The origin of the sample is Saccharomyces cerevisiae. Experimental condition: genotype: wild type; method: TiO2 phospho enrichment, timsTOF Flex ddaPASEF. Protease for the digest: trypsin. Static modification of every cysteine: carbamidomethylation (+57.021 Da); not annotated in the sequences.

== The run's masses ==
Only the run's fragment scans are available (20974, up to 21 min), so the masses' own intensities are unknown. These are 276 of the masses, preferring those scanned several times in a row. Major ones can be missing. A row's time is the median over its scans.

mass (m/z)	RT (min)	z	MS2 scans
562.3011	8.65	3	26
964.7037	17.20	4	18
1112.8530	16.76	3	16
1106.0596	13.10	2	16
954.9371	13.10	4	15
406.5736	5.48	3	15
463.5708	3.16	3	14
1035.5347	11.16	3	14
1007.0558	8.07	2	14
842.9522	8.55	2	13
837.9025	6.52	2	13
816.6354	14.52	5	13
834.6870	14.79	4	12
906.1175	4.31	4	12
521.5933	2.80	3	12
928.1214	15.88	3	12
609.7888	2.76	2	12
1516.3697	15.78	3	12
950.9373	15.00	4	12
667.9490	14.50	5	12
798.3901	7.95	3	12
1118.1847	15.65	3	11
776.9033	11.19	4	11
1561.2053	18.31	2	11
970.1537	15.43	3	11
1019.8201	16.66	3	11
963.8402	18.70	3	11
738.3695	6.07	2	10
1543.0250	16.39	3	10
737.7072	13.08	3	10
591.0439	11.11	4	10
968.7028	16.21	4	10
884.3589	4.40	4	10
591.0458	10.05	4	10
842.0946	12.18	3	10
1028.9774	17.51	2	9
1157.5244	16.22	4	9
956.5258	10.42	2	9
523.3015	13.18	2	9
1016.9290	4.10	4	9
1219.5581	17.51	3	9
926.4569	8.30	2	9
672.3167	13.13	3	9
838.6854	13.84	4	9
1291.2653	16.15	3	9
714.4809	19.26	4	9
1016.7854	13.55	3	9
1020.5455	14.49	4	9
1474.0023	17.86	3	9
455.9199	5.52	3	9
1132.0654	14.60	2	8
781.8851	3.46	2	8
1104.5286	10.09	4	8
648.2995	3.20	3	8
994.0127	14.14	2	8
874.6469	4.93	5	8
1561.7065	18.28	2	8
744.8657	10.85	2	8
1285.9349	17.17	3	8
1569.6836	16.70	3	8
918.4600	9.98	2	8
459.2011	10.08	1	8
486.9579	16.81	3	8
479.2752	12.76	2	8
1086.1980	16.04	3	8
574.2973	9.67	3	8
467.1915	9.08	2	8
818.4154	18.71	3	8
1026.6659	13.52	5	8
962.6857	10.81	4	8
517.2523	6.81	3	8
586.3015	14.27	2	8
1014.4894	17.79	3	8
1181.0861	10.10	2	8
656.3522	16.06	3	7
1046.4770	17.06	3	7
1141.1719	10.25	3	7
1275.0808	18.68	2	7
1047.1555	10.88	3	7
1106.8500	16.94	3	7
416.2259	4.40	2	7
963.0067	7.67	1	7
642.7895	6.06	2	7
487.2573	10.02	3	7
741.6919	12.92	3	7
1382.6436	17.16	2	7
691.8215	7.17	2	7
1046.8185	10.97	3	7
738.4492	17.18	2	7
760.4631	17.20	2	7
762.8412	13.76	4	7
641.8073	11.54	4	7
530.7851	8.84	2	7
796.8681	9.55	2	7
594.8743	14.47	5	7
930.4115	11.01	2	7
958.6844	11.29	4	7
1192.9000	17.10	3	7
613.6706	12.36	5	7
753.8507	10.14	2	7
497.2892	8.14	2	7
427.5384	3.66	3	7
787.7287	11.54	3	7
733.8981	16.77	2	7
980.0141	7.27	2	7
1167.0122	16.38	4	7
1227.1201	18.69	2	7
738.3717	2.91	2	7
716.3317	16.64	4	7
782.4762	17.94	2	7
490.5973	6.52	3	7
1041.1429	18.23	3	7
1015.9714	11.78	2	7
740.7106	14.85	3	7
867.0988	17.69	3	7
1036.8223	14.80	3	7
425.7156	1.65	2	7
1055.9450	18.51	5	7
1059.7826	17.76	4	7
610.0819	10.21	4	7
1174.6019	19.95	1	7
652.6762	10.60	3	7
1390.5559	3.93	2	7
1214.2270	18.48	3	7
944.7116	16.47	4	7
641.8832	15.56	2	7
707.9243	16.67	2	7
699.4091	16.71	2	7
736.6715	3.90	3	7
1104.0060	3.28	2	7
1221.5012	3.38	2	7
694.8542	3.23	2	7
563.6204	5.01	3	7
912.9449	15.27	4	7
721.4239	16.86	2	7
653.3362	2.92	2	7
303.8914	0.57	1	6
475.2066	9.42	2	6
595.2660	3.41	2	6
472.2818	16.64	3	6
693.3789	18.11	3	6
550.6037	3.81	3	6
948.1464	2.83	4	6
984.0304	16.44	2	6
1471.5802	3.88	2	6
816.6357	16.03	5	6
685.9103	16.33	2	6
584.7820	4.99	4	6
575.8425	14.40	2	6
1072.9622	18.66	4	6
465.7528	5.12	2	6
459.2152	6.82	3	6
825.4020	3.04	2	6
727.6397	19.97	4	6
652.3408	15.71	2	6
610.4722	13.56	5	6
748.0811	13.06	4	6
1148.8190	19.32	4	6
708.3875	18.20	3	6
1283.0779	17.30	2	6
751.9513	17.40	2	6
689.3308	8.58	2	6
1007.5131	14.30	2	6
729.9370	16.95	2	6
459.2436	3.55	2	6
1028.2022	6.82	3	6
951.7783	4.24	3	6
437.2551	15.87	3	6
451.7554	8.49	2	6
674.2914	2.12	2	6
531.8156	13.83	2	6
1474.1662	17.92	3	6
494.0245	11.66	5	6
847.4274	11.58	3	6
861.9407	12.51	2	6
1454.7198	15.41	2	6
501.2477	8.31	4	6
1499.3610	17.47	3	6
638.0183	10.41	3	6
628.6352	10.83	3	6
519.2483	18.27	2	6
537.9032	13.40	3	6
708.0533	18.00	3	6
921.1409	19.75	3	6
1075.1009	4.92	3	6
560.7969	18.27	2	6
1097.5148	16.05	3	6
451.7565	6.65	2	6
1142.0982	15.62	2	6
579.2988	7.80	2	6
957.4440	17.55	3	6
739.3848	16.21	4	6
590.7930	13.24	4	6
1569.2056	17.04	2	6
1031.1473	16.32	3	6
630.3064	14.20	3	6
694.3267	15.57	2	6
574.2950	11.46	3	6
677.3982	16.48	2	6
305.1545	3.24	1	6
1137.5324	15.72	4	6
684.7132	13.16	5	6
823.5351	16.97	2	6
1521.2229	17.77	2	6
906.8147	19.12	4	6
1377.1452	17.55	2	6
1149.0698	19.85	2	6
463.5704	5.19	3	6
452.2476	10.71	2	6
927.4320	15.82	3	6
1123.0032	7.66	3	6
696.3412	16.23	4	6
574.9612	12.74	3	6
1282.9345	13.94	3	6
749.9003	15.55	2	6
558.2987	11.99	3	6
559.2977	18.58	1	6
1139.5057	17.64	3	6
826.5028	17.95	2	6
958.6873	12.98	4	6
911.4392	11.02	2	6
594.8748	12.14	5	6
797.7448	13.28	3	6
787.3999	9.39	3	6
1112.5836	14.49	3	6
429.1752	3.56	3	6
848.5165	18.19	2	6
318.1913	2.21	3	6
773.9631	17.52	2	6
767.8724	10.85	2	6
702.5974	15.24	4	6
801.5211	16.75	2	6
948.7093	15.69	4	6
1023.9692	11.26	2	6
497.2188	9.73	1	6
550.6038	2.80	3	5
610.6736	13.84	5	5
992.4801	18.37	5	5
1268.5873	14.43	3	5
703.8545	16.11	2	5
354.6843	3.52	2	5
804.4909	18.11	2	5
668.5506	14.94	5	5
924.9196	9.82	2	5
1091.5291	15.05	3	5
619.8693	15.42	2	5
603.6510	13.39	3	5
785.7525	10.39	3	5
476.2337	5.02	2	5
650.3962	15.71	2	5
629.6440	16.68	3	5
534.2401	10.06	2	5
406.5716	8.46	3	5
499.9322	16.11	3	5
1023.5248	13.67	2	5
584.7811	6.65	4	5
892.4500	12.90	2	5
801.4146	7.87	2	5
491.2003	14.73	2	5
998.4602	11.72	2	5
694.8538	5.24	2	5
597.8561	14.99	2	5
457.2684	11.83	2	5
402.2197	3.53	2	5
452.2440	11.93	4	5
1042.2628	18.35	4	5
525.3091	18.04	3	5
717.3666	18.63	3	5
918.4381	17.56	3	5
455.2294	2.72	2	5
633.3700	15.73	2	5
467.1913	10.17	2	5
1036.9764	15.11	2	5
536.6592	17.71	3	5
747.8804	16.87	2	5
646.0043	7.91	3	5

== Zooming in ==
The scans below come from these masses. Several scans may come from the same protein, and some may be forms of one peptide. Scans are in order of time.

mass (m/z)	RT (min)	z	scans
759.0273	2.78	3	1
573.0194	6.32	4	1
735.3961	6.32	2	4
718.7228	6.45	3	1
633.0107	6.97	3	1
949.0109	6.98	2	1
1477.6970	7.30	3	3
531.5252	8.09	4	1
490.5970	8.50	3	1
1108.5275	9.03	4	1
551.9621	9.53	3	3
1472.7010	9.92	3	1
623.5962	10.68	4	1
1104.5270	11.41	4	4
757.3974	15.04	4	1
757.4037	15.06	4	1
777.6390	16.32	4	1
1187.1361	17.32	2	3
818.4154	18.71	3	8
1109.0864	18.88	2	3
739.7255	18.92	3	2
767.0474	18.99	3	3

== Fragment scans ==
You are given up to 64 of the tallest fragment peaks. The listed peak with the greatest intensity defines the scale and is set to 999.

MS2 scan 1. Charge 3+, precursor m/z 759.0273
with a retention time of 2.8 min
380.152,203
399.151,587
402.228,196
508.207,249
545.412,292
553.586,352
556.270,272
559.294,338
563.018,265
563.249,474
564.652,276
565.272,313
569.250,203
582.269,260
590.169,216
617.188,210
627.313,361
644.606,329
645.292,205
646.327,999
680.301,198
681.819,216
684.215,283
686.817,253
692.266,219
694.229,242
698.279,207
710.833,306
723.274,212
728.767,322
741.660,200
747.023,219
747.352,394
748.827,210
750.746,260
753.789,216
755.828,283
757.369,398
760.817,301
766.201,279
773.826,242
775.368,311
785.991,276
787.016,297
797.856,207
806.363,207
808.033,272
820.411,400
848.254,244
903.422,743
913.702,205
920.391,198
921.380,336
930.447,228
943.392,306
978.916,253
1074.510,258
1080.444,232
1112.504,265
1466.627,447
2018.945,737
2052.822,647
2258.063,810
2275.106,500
Annotated peaks:
646.327: y5
903.422: y7
399.151: b4-NH3
757.369: y6-H2O
559.294: y4
565.272: b11++
775.368: y6
556.270: b11-H2O++
1112.504: b11-NH3
686.817: b13++
930.447: y16++
806.363: b15-H2O++
Peptide candidates:
- QESAALKQTGDDQQESQQQR (confidence 0.90)

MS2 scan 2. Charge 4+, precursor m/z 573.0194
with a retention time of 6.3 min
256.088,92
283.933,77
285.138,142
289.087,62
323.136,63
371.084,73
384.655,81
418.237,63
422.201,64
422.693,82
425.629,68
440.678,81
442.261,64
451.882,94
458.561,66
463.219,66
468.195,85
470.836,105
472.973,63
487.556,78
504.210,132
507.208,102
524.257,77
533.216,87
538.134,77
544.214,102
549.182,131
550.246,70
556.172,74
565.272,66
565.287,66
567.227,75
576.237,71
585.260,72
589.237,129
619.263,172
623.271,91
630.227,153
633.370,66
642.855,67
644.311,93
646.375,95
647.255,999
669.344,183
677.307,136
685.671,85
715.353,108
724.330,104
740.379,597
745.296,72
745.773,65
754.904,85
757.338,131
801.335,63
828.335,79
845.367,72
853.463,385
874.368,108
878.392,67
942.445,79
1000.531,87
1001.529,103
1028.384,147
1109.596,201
Annotated peaks:
647.255: b5
740.379: y6
853.463: y7
669.344: y5
619.263: a5
630.227: b5-NH3
1001.529: y8 iso1
533.216: b4
1000.531: y8
828.335: b7-NH3
567.227: b10++
845.367: b7
418.237: y3
Peptide candidates:
- RECSNPTCGAGVFLANHKDR (confidence 0.99)

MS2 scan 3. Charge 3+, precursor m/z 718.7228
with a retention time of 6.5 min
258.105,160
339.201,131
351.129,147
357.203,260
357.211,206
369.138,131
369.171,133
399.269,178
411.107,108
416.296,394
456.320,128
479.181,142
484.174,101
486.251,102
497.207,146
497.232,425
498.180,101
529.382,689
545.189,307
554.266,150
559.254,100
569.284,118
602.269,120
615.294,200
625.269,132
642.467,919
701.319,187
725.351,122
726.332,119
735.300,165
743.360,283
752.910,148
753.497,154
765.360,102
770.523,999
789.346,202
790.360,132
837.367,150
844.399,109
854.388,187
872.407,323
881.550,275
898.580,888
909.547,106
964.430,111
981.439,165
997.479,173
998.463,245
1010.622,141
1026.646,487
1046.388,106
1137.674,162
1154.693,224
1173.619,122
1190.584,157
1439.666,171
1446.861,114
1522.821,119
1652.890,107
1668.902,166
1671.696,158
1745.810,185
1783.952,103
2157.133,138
Annotated peaks:
770.523: y6
642.467: y5
898.580: y7
529.382: y4
1026.646: y8
416.296: y3
872.407: b7
743.360: b6
881.550: y7-NH3
1154.693: y9
357.211: b3
615.294: b5
854.388: b7-H2O
399.269: y3-NH3
1668.902: y13
1137.674: y9-NH3
753.497: y6-NH3
339.201: b3-H2O
725.351: b6-H2O
726.332: b6-NH3
1522.821: y12-NH3
844.399: a7
486.251: b4
Peptide candidates:
- EKVEEQEQQQQQIIKIR (confidence 0.99)

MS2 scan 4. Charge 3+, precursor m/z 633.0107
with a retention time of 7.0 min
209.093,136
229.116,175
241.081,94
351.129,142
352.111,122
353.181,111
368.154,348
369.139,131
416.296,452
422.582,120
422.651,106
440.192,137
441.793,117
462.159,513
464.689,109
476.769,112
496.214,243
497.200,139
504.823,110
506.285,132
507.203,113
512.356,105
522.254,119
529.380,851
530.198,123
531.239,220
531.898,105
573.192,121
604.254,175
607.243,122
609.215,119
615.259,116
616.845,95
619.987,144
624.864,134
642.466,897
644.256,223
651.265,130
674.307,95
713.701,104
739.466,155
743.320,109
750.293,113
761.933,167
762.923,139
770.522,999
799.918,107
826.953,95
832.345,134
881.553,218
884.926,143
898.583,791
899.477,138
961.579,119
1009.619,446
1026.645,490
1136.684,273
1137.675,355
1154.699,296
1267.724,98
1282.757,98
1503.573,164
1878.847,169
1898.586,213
Compared with scan 3, this peptide measures about 257.14 Da lighter. Shared peaks include that scan's y3, y4, y5, y6, y7, y8 and y9. Shifted by that mass: scan 3's b4 to 229.116 (b2 here), b7 to 615.259 (b5 here).
Annotated peaks:
770.522: y6
642.466: y5
529.380: y4
898.583: y7
1026.645: y8
416.296: y3
1009.619: y8-NH3
1137.675: y9-NH3
1154.699: y9
881.553: y7-NH3
229.116: b2
899.477: y14++
615.259: b5
743.320: b6
512.356: y4-NH3
1282.757: y10
Peptide candidates:
- VEEQEQQQQQIIKIR (confidence 0.99)

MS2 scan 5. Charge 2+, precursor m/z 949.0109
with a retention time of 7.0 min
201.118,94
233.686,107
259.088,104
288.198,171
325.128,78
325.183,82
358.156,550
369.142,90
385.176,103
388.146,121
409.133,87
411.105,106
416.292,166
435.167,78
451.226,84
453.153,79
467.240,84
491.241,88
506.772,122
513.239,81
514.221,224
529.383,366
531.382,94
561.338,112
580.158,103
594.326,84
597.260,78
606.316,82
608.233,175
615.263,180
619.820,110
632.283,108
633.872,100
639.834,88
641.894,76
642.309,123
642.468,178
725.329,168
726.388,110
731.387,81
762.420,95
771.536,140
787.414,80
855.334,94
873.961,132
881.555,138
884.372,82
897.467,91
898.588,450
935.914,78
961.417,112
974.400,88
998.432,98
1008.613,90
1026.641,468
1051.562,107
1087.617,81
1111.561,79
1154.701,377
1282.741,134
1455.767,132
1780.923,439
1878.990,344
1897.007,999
Same neutral mass as scan 4, in a different charge state and at about the same time. Shared peaks include that scan's b5, y3, y4, y5, y7, y8, y9 and y10.
Annotated peaks:
1897.007: precursor
358.156: b3
1026.641: y8
898.588: y7
1780.923: y14-NH3
1154.701: y9
529.383: y4
615.263: b5
642.468: y5
288.198: y2
416.292: y3
881.555: y7-NH3
1282.741: y10
513.239: internal QQQQ
597.260: b5-H2O
641.894: y10++
Peptide candidates:
- VEEQEQQQQQIIKIR (confidence 0.99)

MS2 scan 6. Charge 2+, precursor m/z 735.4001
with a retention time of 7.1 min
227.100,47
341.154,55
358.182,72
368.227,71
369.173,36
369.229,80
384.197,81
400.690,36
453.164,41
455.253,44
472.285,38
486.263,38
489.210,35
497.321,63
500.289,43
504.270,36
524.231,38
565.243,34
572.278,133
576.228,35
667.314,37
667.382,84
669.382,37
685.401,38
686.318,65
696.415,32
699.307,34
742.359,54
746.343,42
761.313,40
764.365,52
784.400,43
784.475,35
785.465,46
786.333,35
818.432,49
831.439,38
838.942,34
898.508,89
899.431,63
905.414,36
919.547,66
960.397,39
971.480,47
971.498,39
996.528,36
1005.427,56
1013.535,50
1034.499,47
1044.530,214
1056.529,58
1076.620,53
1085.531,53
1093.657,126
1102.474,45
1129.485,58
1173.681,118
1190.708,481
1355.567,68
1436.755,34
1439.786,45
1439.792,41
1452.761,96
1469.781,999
Annotated peaks:
1469.781: precursor
572.278: b5
898.508: y8
667.382: y6-H2O
358.182: b3
368.227: y3-NH3
686.318: b6
899.431: b8
341.154: b3-NH3
1085.531: b10
1013.535: y9
472.285: y4
685.401: y6
Peptide candidates:
- SNRVDNVNVSPLR (confidence 0.99)

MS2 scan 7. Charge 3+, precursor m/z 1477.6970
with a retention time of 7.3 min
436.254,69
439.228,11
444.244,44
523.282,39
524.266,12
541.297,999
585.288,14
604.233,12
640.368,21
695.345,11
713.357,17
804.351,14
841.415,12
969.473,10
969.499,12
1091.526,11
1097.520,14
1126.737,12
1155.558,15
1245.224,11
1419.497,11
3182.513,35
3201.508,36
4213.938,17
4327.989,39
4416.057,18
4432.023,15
Annotated peaks:
541.297: y5
436.254: internal PPQI
444.244: y4
523.282: y5-H2O
3182.513: b28-H2O
640.368: y6
713.357: b8
1155.558: y20++
1097.520: b11
585.288: b7
524.266: y5-NH3
841.415: b9
1091.526: y19++
695.345: b8-H2O
439.228: b6-H2O
969.473: b10
Peptide candidates:
- AATAAAQQQQQQQQQQQQQQQQHQTQSISNDM(+15.99)QVPPQIS (confidence 0.90)

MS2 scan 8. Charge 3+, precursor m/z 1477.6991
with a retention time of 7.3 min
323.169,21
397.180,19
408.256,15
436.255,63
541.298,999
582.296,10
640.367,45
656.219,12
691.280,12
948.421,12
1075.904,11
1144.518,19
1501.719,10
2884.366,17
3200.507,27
Annotated peaks:
541.298: y5
436.255: internal PPQI
640.367: y6
3200.507: b28
323.169: internal PPQ
1144.518: y10
Peptide candidates:
- AATAAAQQQQQQQQQQQQQQQQHQTQSISNDM(+15.99)QVPPQIS (confidence 0.60)

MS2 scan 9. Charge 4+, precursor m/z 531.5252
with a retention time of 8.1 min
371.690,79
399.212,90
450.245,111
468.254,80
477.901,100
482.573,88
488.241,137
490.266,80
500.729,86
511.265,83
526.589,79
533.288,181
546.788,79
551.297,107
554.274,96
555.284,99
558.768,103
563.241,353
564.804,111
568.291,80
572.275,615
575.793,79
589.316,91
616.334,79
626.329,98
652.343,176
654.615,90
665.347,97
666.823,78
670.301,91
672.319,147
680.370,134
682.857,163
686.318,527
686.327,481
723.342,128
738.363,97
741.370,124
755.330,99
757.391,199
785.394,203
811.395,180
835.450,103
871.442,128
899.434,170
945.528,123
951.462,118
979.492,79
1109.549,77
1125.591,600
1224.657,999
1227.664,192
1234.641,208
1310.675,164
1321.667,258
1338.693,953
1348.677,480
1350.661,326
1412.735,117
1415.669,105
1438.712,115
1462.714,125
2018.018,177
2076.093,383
Compared with scan 6, the neutral mass is about 653.29 Da heavier. Shared peaks include scan 6's b5, b6 and b8. Moved by the same mass: scan 6's y4 to 1125.591 (y9 here), y6 to 1338.693 (y11 here).
Annotated peaks:
1224.657: y10
1338.693: y11
572.275: b5
1125.591: y9
686.318: b6
1321.667: y11-NH3
785.394: b7
757.391: a7
811.395: y6-NH3
2018.018: y17-H2O
899.434: b8
672.319: y5
871.442: a8
554.274: b5-H2O
589.316: y15+++
399.212: y3
511.265: y8-NH3++
Peptide candidates:
- SNRVDNVNVSPLRWSSHR (confidence 0.90)

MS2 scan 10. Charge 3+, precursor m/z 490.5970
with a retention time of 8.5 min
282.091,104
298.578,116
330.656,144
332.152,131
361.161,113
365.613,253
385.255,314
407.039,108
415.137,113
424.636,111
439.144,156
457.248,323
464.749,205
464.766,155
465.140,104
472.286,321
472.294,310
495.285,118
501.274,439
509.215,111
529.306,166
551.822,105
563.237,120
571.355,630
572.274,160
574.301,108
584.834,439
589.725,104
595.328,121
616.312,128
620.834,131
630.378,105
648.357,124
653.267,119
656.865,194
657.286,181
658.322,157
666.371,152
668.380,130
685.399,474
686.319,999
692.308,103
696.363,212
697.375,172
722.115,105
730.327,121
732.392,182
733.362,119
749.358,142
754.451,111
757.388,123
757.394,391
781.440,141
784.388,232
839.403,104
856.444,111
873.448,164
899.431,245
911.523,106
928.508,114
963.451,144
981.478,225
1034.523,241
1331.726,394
Same neutral mass as scan 6, at another charge. Recurring here: scan 6's b5, b6, b8, y4 and y6.
Annotated peaks:
686.319: b6
571.355: y5
685.399: y6
457.248: b4
472.286: y4
385.255: y3
899.431: b8
981.478: b9-NH3
572.274: b5
658.322: a6
Peptide candidates:
- SNRVDNVNVSPLR (confidence 0.99)

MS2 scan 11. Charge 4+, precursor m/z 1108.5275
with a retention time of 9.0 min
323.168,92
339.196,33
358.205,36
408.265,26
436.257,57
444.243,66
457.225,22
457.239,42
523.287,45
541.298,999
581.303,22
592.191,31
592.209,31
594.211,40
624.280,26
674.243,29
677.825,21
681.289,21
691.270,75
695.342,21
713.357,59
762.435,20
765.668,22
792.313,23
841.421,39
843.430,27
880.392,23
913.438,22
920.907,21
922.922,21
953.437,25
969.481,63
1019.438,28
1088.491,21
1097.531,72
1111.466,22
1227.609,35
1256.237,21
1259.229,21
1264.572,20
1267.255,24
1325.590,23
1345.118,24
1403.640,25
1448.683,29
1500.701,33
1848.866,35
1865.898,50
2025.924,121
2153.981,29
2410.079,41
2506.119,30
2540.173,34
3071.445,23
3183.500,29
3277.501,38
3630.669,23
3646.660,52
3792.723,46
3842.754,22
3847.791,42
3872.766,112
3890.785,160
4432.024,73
The same neutral mass as scan 7, in a different charge state, but 2 min later. The peaks in common include scan 7's b8, b9, b10, b11, y4 and y5.
Annotated peaks:
541.298: y5
3890.785: b34
3872.766: b34-H2O
323.168: internal PPQ
1097.531: b11
444.243: y4
969.481: b10
713.357: b8
436.257: internal PPQI
3646.660: b32-NH3
1865.898: b17
523.287: y5-H2O
457.239: b6
841.421: b9
1848.866: b17-NH3
1500.701: b26++
3183.500: b28-NH3
695.342: b8-H2O
Peptide candidates:
- AATAAAQQQQQQQQQQQQQQQQHQTQSISNDM(+15.99)QVPPQIS (confidence 0.60)

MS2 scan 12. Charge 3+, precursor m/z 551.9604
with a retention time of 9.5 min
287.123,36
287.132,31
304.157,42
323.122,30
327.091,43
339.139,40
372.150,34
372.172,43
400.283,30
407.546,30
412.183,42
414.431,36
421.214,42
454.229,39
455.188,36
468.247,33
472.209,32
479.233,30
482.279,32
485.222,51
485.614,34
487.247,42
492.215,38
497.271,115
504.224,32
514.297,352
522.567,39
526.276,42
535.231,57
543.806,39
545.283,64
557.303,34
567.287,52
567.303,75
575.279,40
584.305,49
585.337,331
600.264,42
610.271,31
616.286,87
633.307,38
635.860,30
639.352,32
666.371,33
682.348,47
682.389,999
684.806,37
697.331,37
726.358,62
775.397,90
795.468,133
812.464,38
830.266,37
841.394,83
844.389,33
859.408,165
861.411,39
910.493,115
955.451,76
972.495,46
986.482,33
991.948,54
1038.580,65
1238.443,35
Annotated peaks:
682.389: y6
514.297: y4
585.337: y5
859.408: b7
795.468: y7
497.271: y4-NH3
910.493: y8
616.286: b5
841.394: b7-H2O
955.451: b8-NH3
1038.580: y9
726.358: b6-H2O
485.222: b4-NH3
972.495: b8
304.157: y2
526.276: b9-H2O++
287.132: y2-NH3
Peptide candidates:
- CKVNNKDLPAPIER (confidence 0.99)

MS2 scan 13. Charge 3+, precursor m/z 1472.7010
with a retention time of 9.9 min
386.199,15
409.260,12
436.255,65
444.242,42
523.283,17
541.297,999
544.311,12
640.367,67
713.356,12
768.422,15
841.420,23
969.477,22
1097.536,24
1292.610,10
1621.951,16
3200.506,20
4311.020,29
Annotated peaks:
541.297: y5
640.367: y6
436.255: internal PPQI
444.242: y4
1097.536: b11
841.420: b9
969.477: b10
3200.506: b28
523.283: y5-H2O
768.422: y7
386.199: b5
713.356: b8
Peptide candidates:
- AATAAAQQQQQQQQQQQQQQQQHQTQSISNDMQVPPQIS with an M+1 precursor (confidence 0.65)
- AATAAAQQQQQQQQQQQQQQQQHQTQSISN(+0.98)DMQVPPQIS (confidence 0.10)
The extra dalton could be deamidation or an isotope peak.

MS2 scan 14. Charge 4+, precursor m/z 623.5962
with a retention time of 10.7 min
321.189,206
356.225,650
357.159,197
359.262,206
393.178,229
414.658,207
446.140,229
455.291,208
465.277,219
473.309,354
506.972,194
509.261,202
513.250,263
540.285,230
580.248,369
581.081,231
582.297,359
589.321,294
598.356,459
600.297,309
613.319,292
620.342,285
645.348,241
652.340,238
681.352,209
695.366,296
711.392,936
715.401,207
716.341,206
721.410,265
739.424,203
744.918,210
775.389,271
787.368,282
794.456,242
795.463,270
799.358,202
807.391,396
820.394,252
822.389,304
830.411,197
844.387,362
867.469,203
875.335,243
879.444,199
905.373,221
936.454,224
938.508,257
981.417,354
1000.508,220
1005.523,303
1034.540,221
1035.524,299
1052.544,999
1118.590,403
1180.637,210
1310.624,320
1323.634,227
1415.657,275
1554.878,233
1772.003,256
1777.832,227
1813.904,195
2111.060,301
Annotated peaks:
1052.544: y9
356.225: b3
598.356: b5
473.309: y4
1035.524: y9-NH3
695.366: b6-NH3
721.410: y6-NH3
938.508: y8
1034.540: y9-H2O
744.918: y13-H2O++
1180.637: y10
359.262: y3
867.469: y7
Peptide candidates:
- VKQLENVSSNIVKNAEQHNLVK (confidence 0.90)

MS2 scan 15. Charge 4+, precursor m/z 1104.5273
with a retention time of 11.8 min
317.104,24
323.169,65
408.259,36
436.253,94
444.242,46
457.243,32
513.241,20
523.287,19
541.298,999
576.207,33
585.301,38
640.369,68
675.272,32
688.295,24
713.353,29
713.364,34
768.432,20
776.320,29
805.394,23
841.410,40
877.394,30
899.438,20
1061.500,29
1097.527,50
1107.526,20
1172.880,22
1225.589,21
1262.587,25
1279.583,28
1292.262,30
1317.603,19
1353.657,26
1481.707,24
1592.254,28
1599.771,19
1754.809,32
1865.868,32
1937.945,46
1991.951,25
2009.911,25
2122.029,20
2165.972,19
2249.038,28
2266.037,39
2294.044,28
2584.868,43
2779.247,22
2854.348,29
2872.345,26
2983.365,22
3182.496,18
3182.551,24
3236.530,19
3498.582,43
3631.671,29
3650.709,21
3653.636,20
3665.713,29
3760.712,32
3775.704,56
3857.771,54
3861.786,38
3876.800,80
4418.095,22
Compared with scan 7, this peptide measures about 15.99 Da lighter. Recurring here: scan 7's b7, b8, b9, b11, y4, y5 and y6.
Annotated peaks:
541.298: y5
436.253: internal PPQI
640.369: y6
323.169: internal PPQ
3775.704: b33
3857.771: b34-NH3
1097.527: b11
444.242: y4
3498.582: b31-H2O
841.410: b9
585.301: b7
1865.868: b17
1754.809: y16-H2O
457.243: b6
2854.348: b25-H2O
713.353: b8
2294.044: y20
1592.254: b28-NH3++
2872.345: b25
1353.657: b13
1481.707: b14
2983.365: b26-NH3
1225.589: b12
513.241: internal QQQQ
768.432: y7
2122.029: b19
523.287: y5-H2O
3182.496: b28-H2O
Peptide candidates:
- AATAAAQQQQQQQQQQQQQQQQHQTQSISNDMQVPPQIS (confidence 0.90)

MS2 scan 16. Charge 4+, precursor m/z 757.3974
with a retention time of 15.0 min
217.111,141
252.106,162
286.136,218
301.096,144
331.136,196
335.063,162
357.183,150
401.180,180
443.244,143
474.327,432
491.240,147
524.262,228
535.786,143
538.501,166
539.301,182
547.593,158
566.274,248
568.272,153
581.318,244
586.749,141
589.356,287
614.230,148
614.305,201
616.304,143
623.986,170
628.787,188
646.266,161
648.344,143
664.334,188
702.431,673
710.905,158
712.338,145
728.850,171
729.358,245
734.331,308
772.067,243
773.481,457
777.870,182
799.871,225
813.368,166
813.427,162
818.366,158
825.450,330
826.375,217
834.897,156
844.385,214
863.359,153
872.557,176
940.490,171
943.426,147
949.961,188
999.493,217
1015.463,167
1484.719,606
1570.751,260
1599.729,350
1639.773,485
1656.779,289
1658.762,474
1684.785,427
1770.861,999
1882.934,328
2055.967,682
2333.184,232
Annotated peaks:
2055.967: b17
702.431: y6
1484.719: b12
773.481: y7
474.327: y4
734.331: b12-NH3++
589.356: y5
799.871: b13++
614.305: b10++
872.557: y8
Peptide candidates:
- WSSHRRTQSTQENSLQEVVAIDTLLK (confidence 0.90)

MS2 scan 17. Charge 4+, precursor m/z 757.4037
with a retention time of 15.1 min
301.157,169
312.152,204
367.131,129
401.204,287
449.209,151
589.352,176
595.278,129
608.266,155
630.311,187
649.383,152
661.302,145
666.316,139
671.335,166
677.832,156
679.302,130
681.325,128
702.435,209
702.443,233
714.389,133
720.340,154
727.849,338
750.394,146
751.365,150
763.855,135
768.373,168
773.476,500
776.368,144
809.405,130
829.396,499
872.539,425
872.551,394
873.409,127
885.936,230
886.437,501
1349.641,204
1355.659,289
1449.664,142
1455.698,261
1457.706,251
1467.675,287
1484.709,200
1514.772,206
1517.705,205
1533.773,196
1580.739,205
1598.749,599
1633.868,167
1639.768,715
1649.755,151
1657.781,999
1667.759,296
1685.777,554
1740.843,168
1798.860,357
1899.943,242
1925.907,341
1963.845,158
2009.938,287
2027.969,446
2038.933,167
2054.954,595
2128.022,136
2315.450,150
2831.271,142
The same precursor as scan 16 and at about the same time. Shared peaks include scan 16's b12, y5, y6, y7 and y8.
Annotated peaks:
1657.781: a14
1598.749: b13
1685.777: b14
773.476: y7
872.551: y8
1798.860: b15
1667.759: b14-H2O
1355.659: b11
401.204: internal AIDT
1467.675: b12-NH3
702.443: y6
1580.739: b13-H2O
1484.709: b12
589.352: y5
2038.933: b17-NH3
Peptide candidates:
- WSSHRRTQSTQENSLQEVVAIDTLLK (confidence 0.90)

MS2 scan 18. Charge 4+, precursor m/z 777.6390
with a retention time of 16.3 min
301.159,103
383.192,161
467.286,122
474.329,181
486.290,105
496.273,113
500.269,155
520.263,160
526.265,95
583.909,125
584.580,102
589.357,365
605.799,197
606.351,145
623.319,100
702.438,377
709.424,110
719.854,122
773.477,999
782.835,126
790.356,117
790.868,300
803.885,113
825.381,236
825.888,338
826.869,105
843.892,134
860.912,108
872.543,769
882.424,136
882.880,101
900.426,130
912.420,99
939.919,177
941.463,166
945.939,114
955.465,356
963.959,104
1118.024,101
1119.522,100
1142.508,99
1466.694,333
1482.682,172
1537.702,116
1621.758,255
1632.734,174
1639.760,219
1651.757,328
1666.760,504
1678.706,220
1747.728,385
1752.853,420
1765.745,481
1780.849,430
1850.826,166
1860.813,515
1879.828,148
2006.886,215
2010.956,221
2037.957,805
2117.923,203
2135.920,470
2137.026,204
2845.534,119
Annotated peaks:
773.477: y7
2037.957: b17-H3PO4
872.543: y8
1860.813: b15-H2O
1765.745: b14
2135.920: b17
1780.849: b15-H3PO4
1747.728: b14-H2O
702.438: y6
589.357: y5
1466.694: b12-H3PO4
790.868: b13-H3PO4++
1678.706: b13
2006.886: b16
2137.026: b18-H3PO4
2117.923: b17-H2O
474.329: y4
939.919: b15++
520.263: b8++
606.351: y11-NH3++
782.835: b12++
Peptide candidates:
- WSSHRRTQST(+79.97)QENSLQEVVAIDTLLK with an M+1 precursor (confidence 0.50)
- WSSHRRTQS(+79.97)TQENSLQEVVAIDTLLK with an M+1 precursor (confidence 0.30)
Localization is not certain.

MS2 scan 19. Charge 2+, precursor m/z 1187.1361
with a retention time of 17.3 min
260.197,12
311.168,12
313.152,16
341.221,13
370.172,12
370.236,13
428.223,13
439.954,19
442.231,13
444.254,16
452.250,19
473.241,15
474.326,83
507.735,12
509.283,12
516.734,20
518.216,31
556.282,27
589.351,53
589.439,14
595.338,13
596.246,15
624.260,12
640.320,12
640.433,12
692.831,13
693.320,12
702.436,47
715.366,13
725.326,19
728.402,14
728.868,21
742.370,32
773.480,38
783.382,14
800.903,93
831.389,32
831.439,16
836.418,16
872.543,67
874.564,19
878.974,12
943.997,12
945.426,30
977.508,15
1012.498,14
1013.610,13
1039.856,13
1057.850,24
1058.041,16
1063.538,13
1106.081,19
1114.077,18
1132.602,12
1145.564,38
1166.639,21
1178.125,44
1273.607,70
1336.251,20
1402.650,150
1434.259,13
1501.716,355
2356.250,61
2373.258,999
Compared with scan 16, the neutral mass is about 653.30 Da lighter. Recurring here: scan 16's y4, y5, y6, y7 and y8. Moved by the same mass: that scan's b17 to 1402.650 (b12 here).
Annotated peaks:
2373.258: precursor
1501.716: b13
1402.650: b12
800.903: b14++
474.326: y4
1273.607: b11
872.543: y8
589.351: y5
702.436: y6
1178.125: precursor-H2O++
1145.564: b10
773.480: y7
831.389: b7
742.370: b13-H2O++
945.426: b8
556.282: b5-H2O
1114.077: b20++
836.418: b15++
473.241: b4
692.831: b12-H2O++
693.320: b12-NH3++
260.197: y2
Peptide candidates:
- RTQSTQENSLQEVVAIDTLLK (confidence 0.99)

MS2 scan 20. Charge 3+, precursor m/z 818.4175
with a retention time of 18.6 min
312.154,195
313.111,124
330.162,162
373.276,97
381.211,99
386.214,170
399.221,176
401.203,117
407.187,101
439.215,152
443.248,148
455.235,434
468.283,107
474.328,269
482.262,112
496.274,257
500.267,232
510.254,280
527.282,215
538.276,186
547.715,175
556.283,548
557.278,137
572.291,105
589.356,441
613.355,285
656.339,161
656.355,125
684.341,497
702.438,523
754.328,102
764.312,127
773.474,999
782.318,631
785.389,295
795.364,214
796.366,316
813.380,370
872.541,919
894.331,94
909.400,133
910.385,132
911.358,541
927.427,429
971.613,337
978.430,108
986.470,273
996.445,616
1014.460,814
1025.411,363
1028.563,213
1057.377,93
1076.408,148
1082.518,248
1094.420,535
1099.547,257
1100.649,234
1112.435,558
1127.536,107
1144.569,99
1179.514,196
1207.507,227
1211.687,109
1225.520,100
Against scan 19, the neutral mass is about 79.97 Da heavier. Shared peaks include scan 19's y4, y5, y6, y7 and y8. Moved by the same mass: that scan's b7 to 911.358, b8 to 1025.411, b10 to 1225.520.
Annotated peaks:
773.474: y7
872.541: y8
1014.460: b9-H3PO4
782.318: b6
1112.435: b9
556.283: b5-H3PO4
911.358: b7
1094.420: b9-H2O
702.438: y6
684.341: b6-H3PO4
589.356: y5
455.235: b4-H3PO4
927.427: b8-H3PO4
813.380: b7-H3PO4
1025.411: b8
971.613: y9
474.328: y4
1100.649: y10
1207.507: b10-H2O
399.221: internal EVVA
547.715: b9-H2O++
386.214: b3
443.248: internal IDTL
764.312: b6-H2O
401.203: internal AIDT
1211.687: y11-NH3
1127.536: b10-H3PO4
754.328: a6
1225.520: b10
373.276: y3
894.331: b7-NH3
Peptide candidates:
- RTQS(+79.97)TQENSLQEVVAIDTLLK (confidence 0.85)
- RT(+79.97)QSTQENSLQEVVAIDTLLK (confidence 0.05)
- RTQST(+79.97)QENSLQEVVAIDTLLK (confidence 0.05)
Localization is not certain.

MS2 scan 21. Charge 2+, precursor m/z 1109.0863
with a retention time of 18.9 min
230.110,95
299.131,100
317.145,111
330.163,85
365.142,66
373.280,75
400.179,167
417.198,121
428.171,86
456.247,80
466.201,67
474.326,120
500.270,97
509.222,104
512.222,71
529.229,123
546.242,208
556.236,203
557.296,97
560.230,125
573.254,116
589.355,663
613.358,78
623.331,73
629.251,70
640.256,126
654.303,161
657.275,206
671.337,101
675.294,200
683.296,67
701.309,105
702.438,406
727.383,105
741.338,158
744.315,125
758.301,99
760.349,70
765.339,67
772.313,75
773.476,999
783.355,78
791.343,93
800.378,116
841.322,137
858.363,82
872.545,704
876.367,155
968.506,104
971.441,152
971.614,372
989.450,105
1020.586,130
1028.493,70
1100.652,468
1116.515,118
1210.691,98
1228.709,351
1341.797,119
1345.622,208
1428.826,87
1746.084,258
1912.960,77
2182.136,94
Against scan 19, the neutral mass is about 156.10 Da lighter. The peaks in common include scan 19's y4, y5, y6, y7 and y8. Moved by the same mass: scan 19's b4 to 317.145 (b3 here), b7 to 675.294 (b6 here), b10 to 989.450 (b9 here), b13 to 1345.622 (b12 here).
Annotated peaks:
773.476: y7
872.545: y8
589.355: y5
1100.652: y10
702.438: y6
971.614: y9
1228.709: y11
1345.622: b12
675.294: b6
400.179: b4-H2O
876.367: b8
971.441: b9-H2O
529.229: b5-NH3
474.326: y4
1341.797: y12
317.145: b3
989.450: b9
299.131: b3-H2O
1210.691: y11-H2O
230.110: b2
1428.826: y13
330.163: internal IDT
858.363: b8-H2O
456.247: internal QEVV
373.280: y3
772.313: b7-NH3
Peptide candidates:
- TQSTQENSLQEVVAIDTLLK (confidence 0.99)

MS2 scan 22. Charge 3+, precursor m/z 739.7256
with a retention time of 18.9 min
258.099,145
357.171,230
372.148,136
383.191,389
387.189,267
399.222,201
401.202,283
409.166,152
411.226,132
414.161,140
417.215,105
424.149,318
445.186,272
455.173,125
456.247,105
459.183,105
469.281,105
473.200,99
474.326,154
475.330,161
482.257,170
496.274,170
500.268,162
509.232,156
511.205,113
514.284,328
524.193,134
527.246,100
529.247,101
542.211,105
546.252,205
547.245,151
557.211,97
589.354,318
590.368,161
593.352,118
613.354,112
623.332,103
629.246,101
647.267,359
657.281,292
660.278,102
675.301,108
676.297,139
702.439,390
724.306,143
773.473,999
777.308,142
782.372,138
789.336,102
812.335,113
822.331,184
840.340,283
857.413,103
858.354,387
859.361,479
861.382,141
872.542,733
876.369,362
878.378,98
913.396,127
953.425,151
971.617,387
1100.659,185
Same neutral mass as scan 21, in a different charge state and at about the same time. The peaks in common include that scan's b8, y4, y5, y6, y7, y8, y9 and y10.
Annotated peaks:
773.473: y7
872.542: y8
702.439: y6
858.354: b8-H2O
971.617: y9
876.369: b8
589.354: y5
657.281: b6-H2O
401.202: internal AIDT
546.252: b5
399.222: internal EVVA
1100.659: y10
474.326: y4
372.148: internal QEN
675.301: b6
456.247: internal QEVV
459.183: internal QENS
789.336: b7
473.200: internal TQEN
Peptide candidates:
- TQSTQENSLQEVVAIDTLLK (confidence 0.99)

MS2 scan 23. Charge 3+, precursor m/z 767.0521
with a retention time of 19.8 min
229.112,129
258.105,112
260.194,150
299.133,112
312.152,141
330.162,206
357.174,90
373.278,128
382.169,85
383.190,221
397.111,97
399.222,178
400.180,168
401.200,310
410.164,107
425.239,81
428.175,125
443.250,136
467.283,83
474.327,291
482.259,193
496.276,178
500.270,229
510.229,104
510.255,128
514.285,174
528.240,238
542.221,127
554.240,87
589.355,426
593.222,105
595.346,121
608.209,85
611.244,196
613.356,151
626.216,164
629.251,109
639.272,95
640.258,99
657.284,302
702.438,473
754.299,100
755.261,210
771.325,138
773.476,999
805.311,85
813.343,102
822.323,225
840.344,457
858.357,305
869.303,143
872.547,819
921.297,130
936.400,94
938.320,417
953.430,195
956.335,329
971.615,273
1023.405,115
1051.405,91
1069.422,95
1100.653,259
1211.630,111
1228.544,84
Annotated peaks:
773.476: y7
872.547: y8
702.438: y6
589.355: y5
938.320: b8-H2O
956.335: b8
401.200: internal AIDT
858.357: b8-H3PO4
657.284: b6-H3PO4
474.327: y4
971.615: y9
1100.653: y10
528.240: b5-H3PO4
755.261: b6
399.222: internal EVVA
400.180: b4-H3PO4
626.216: b5
260.194: y2
869.303: b7
771.325: b7-H3PO4
443.250: internal IDTL
373.278: y3
299.133: b3-H3PO4
397.111: b3
1069.422: b9
1051.405: b9-H2O
357.174: internal QEV
608.209: b5-H2O
1228.544: b11-H3PO4
Peptide candidates:
- T(+79.97)QSTQENSLQEVVAIDTLLK with an M+2 precursor (confidence 0.75)
- TQS(+79.97)TQENSLQEVVAIDTLLK with an M+2 precursor (confidence 0.20)
Localization is not certain.

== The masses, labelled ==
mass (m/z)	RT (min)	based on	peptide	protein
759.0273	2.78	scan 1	QESAALKQTGDDQQESQQQR	mRNA cap binding protein eIF-4F (A6ZUH3)
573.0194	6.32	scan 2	RECSNPTCGAGVFLANHKDR	RPS31
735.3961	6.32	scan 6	SNRVDNVNVSPLR	SRL3
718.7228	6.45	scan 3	EKVEEQEQQQQQIIKIR	RPS20
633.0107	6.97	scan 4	VEEQEQQQQQIIKIR	RPS20
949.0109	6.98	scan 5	VEEQEQQQQQIIKIR	RPS20
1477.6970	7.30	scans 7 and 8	AATAAAQQQQQQQQQQQQQQQQHQTQSISNDM(+15.99)QVPPQIS	CKS1
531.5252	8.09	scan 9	SNRVDNVNVSPLRWSSHR	SRL3
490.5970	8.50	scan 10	SNRVDNVNVSPLR	SRL3
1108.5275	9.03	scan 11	AATAAAQQQQQQQQQQQQQQQQHQTQSISNDM(+15.99)QVPPQIS (uncertain)	CKS1, if the peptide is right
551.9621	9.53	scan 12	CKVNNKDLPAPIER	-
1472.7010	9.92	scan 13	AATAAAQQQQQQQQQQQQQQQQHQTQSISNDMQVPPQIS with an M+1 precursor (uncertain)	CKS1, if the peptide is right
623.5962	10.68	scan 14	VKQLENVSSNIVKNAEQHNLVK	RPS20
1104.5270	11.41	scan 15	AATAAAQQQQQQQQQQQQQQQQHQTQSISNDMQVPPQIS	CKS1
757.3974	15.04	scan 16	WSSHRRTQSTQENSLQEVVAIDTLLK	SRL3
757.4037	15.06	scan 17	WSSHRRTQSTQENSLQEVVAIDTLLK	SRL3
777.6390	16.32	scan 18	WSSHRRTQST(+79.97)QENSLQEVVAIDTLLK with an M+1 precursor (uncertain)	SRL3, if the peptide is right
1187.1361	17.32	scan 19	RTQSTQENSLQEVVAIDTLLK	SRL3
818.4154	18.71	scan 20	RTQS(+79.97)TQENSLQEVVAIDTLLK (site uncertain)	SRL3
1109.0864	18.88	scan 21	TQSTQENSLQEVVAIDTLLK	SRL3
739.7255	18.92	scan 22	TQSTQENSLQEVVAIDTLLK	SRL3
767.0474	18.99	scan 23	T(+79.97)QSTQENSLQEVVAIDTLLK with an M+2 precursor (site uncertain)	SRL3

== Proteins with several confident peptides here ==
- Scans 3, 4, 5 and 14: 3 peptides of Small ribosomal subunit protein uS10 (RPS20, P38701). These scans cover residues 7-23 and 31-52 of its 121 residues.
- Scans 6, 9, 10, 16, 17, 19, 20, 21, 22 and 23: 5 peptides of Protein SRL3 (SRL3, P36167). These scans cover residues 203-241 of its 246 residues. Scan 18 may belong here too.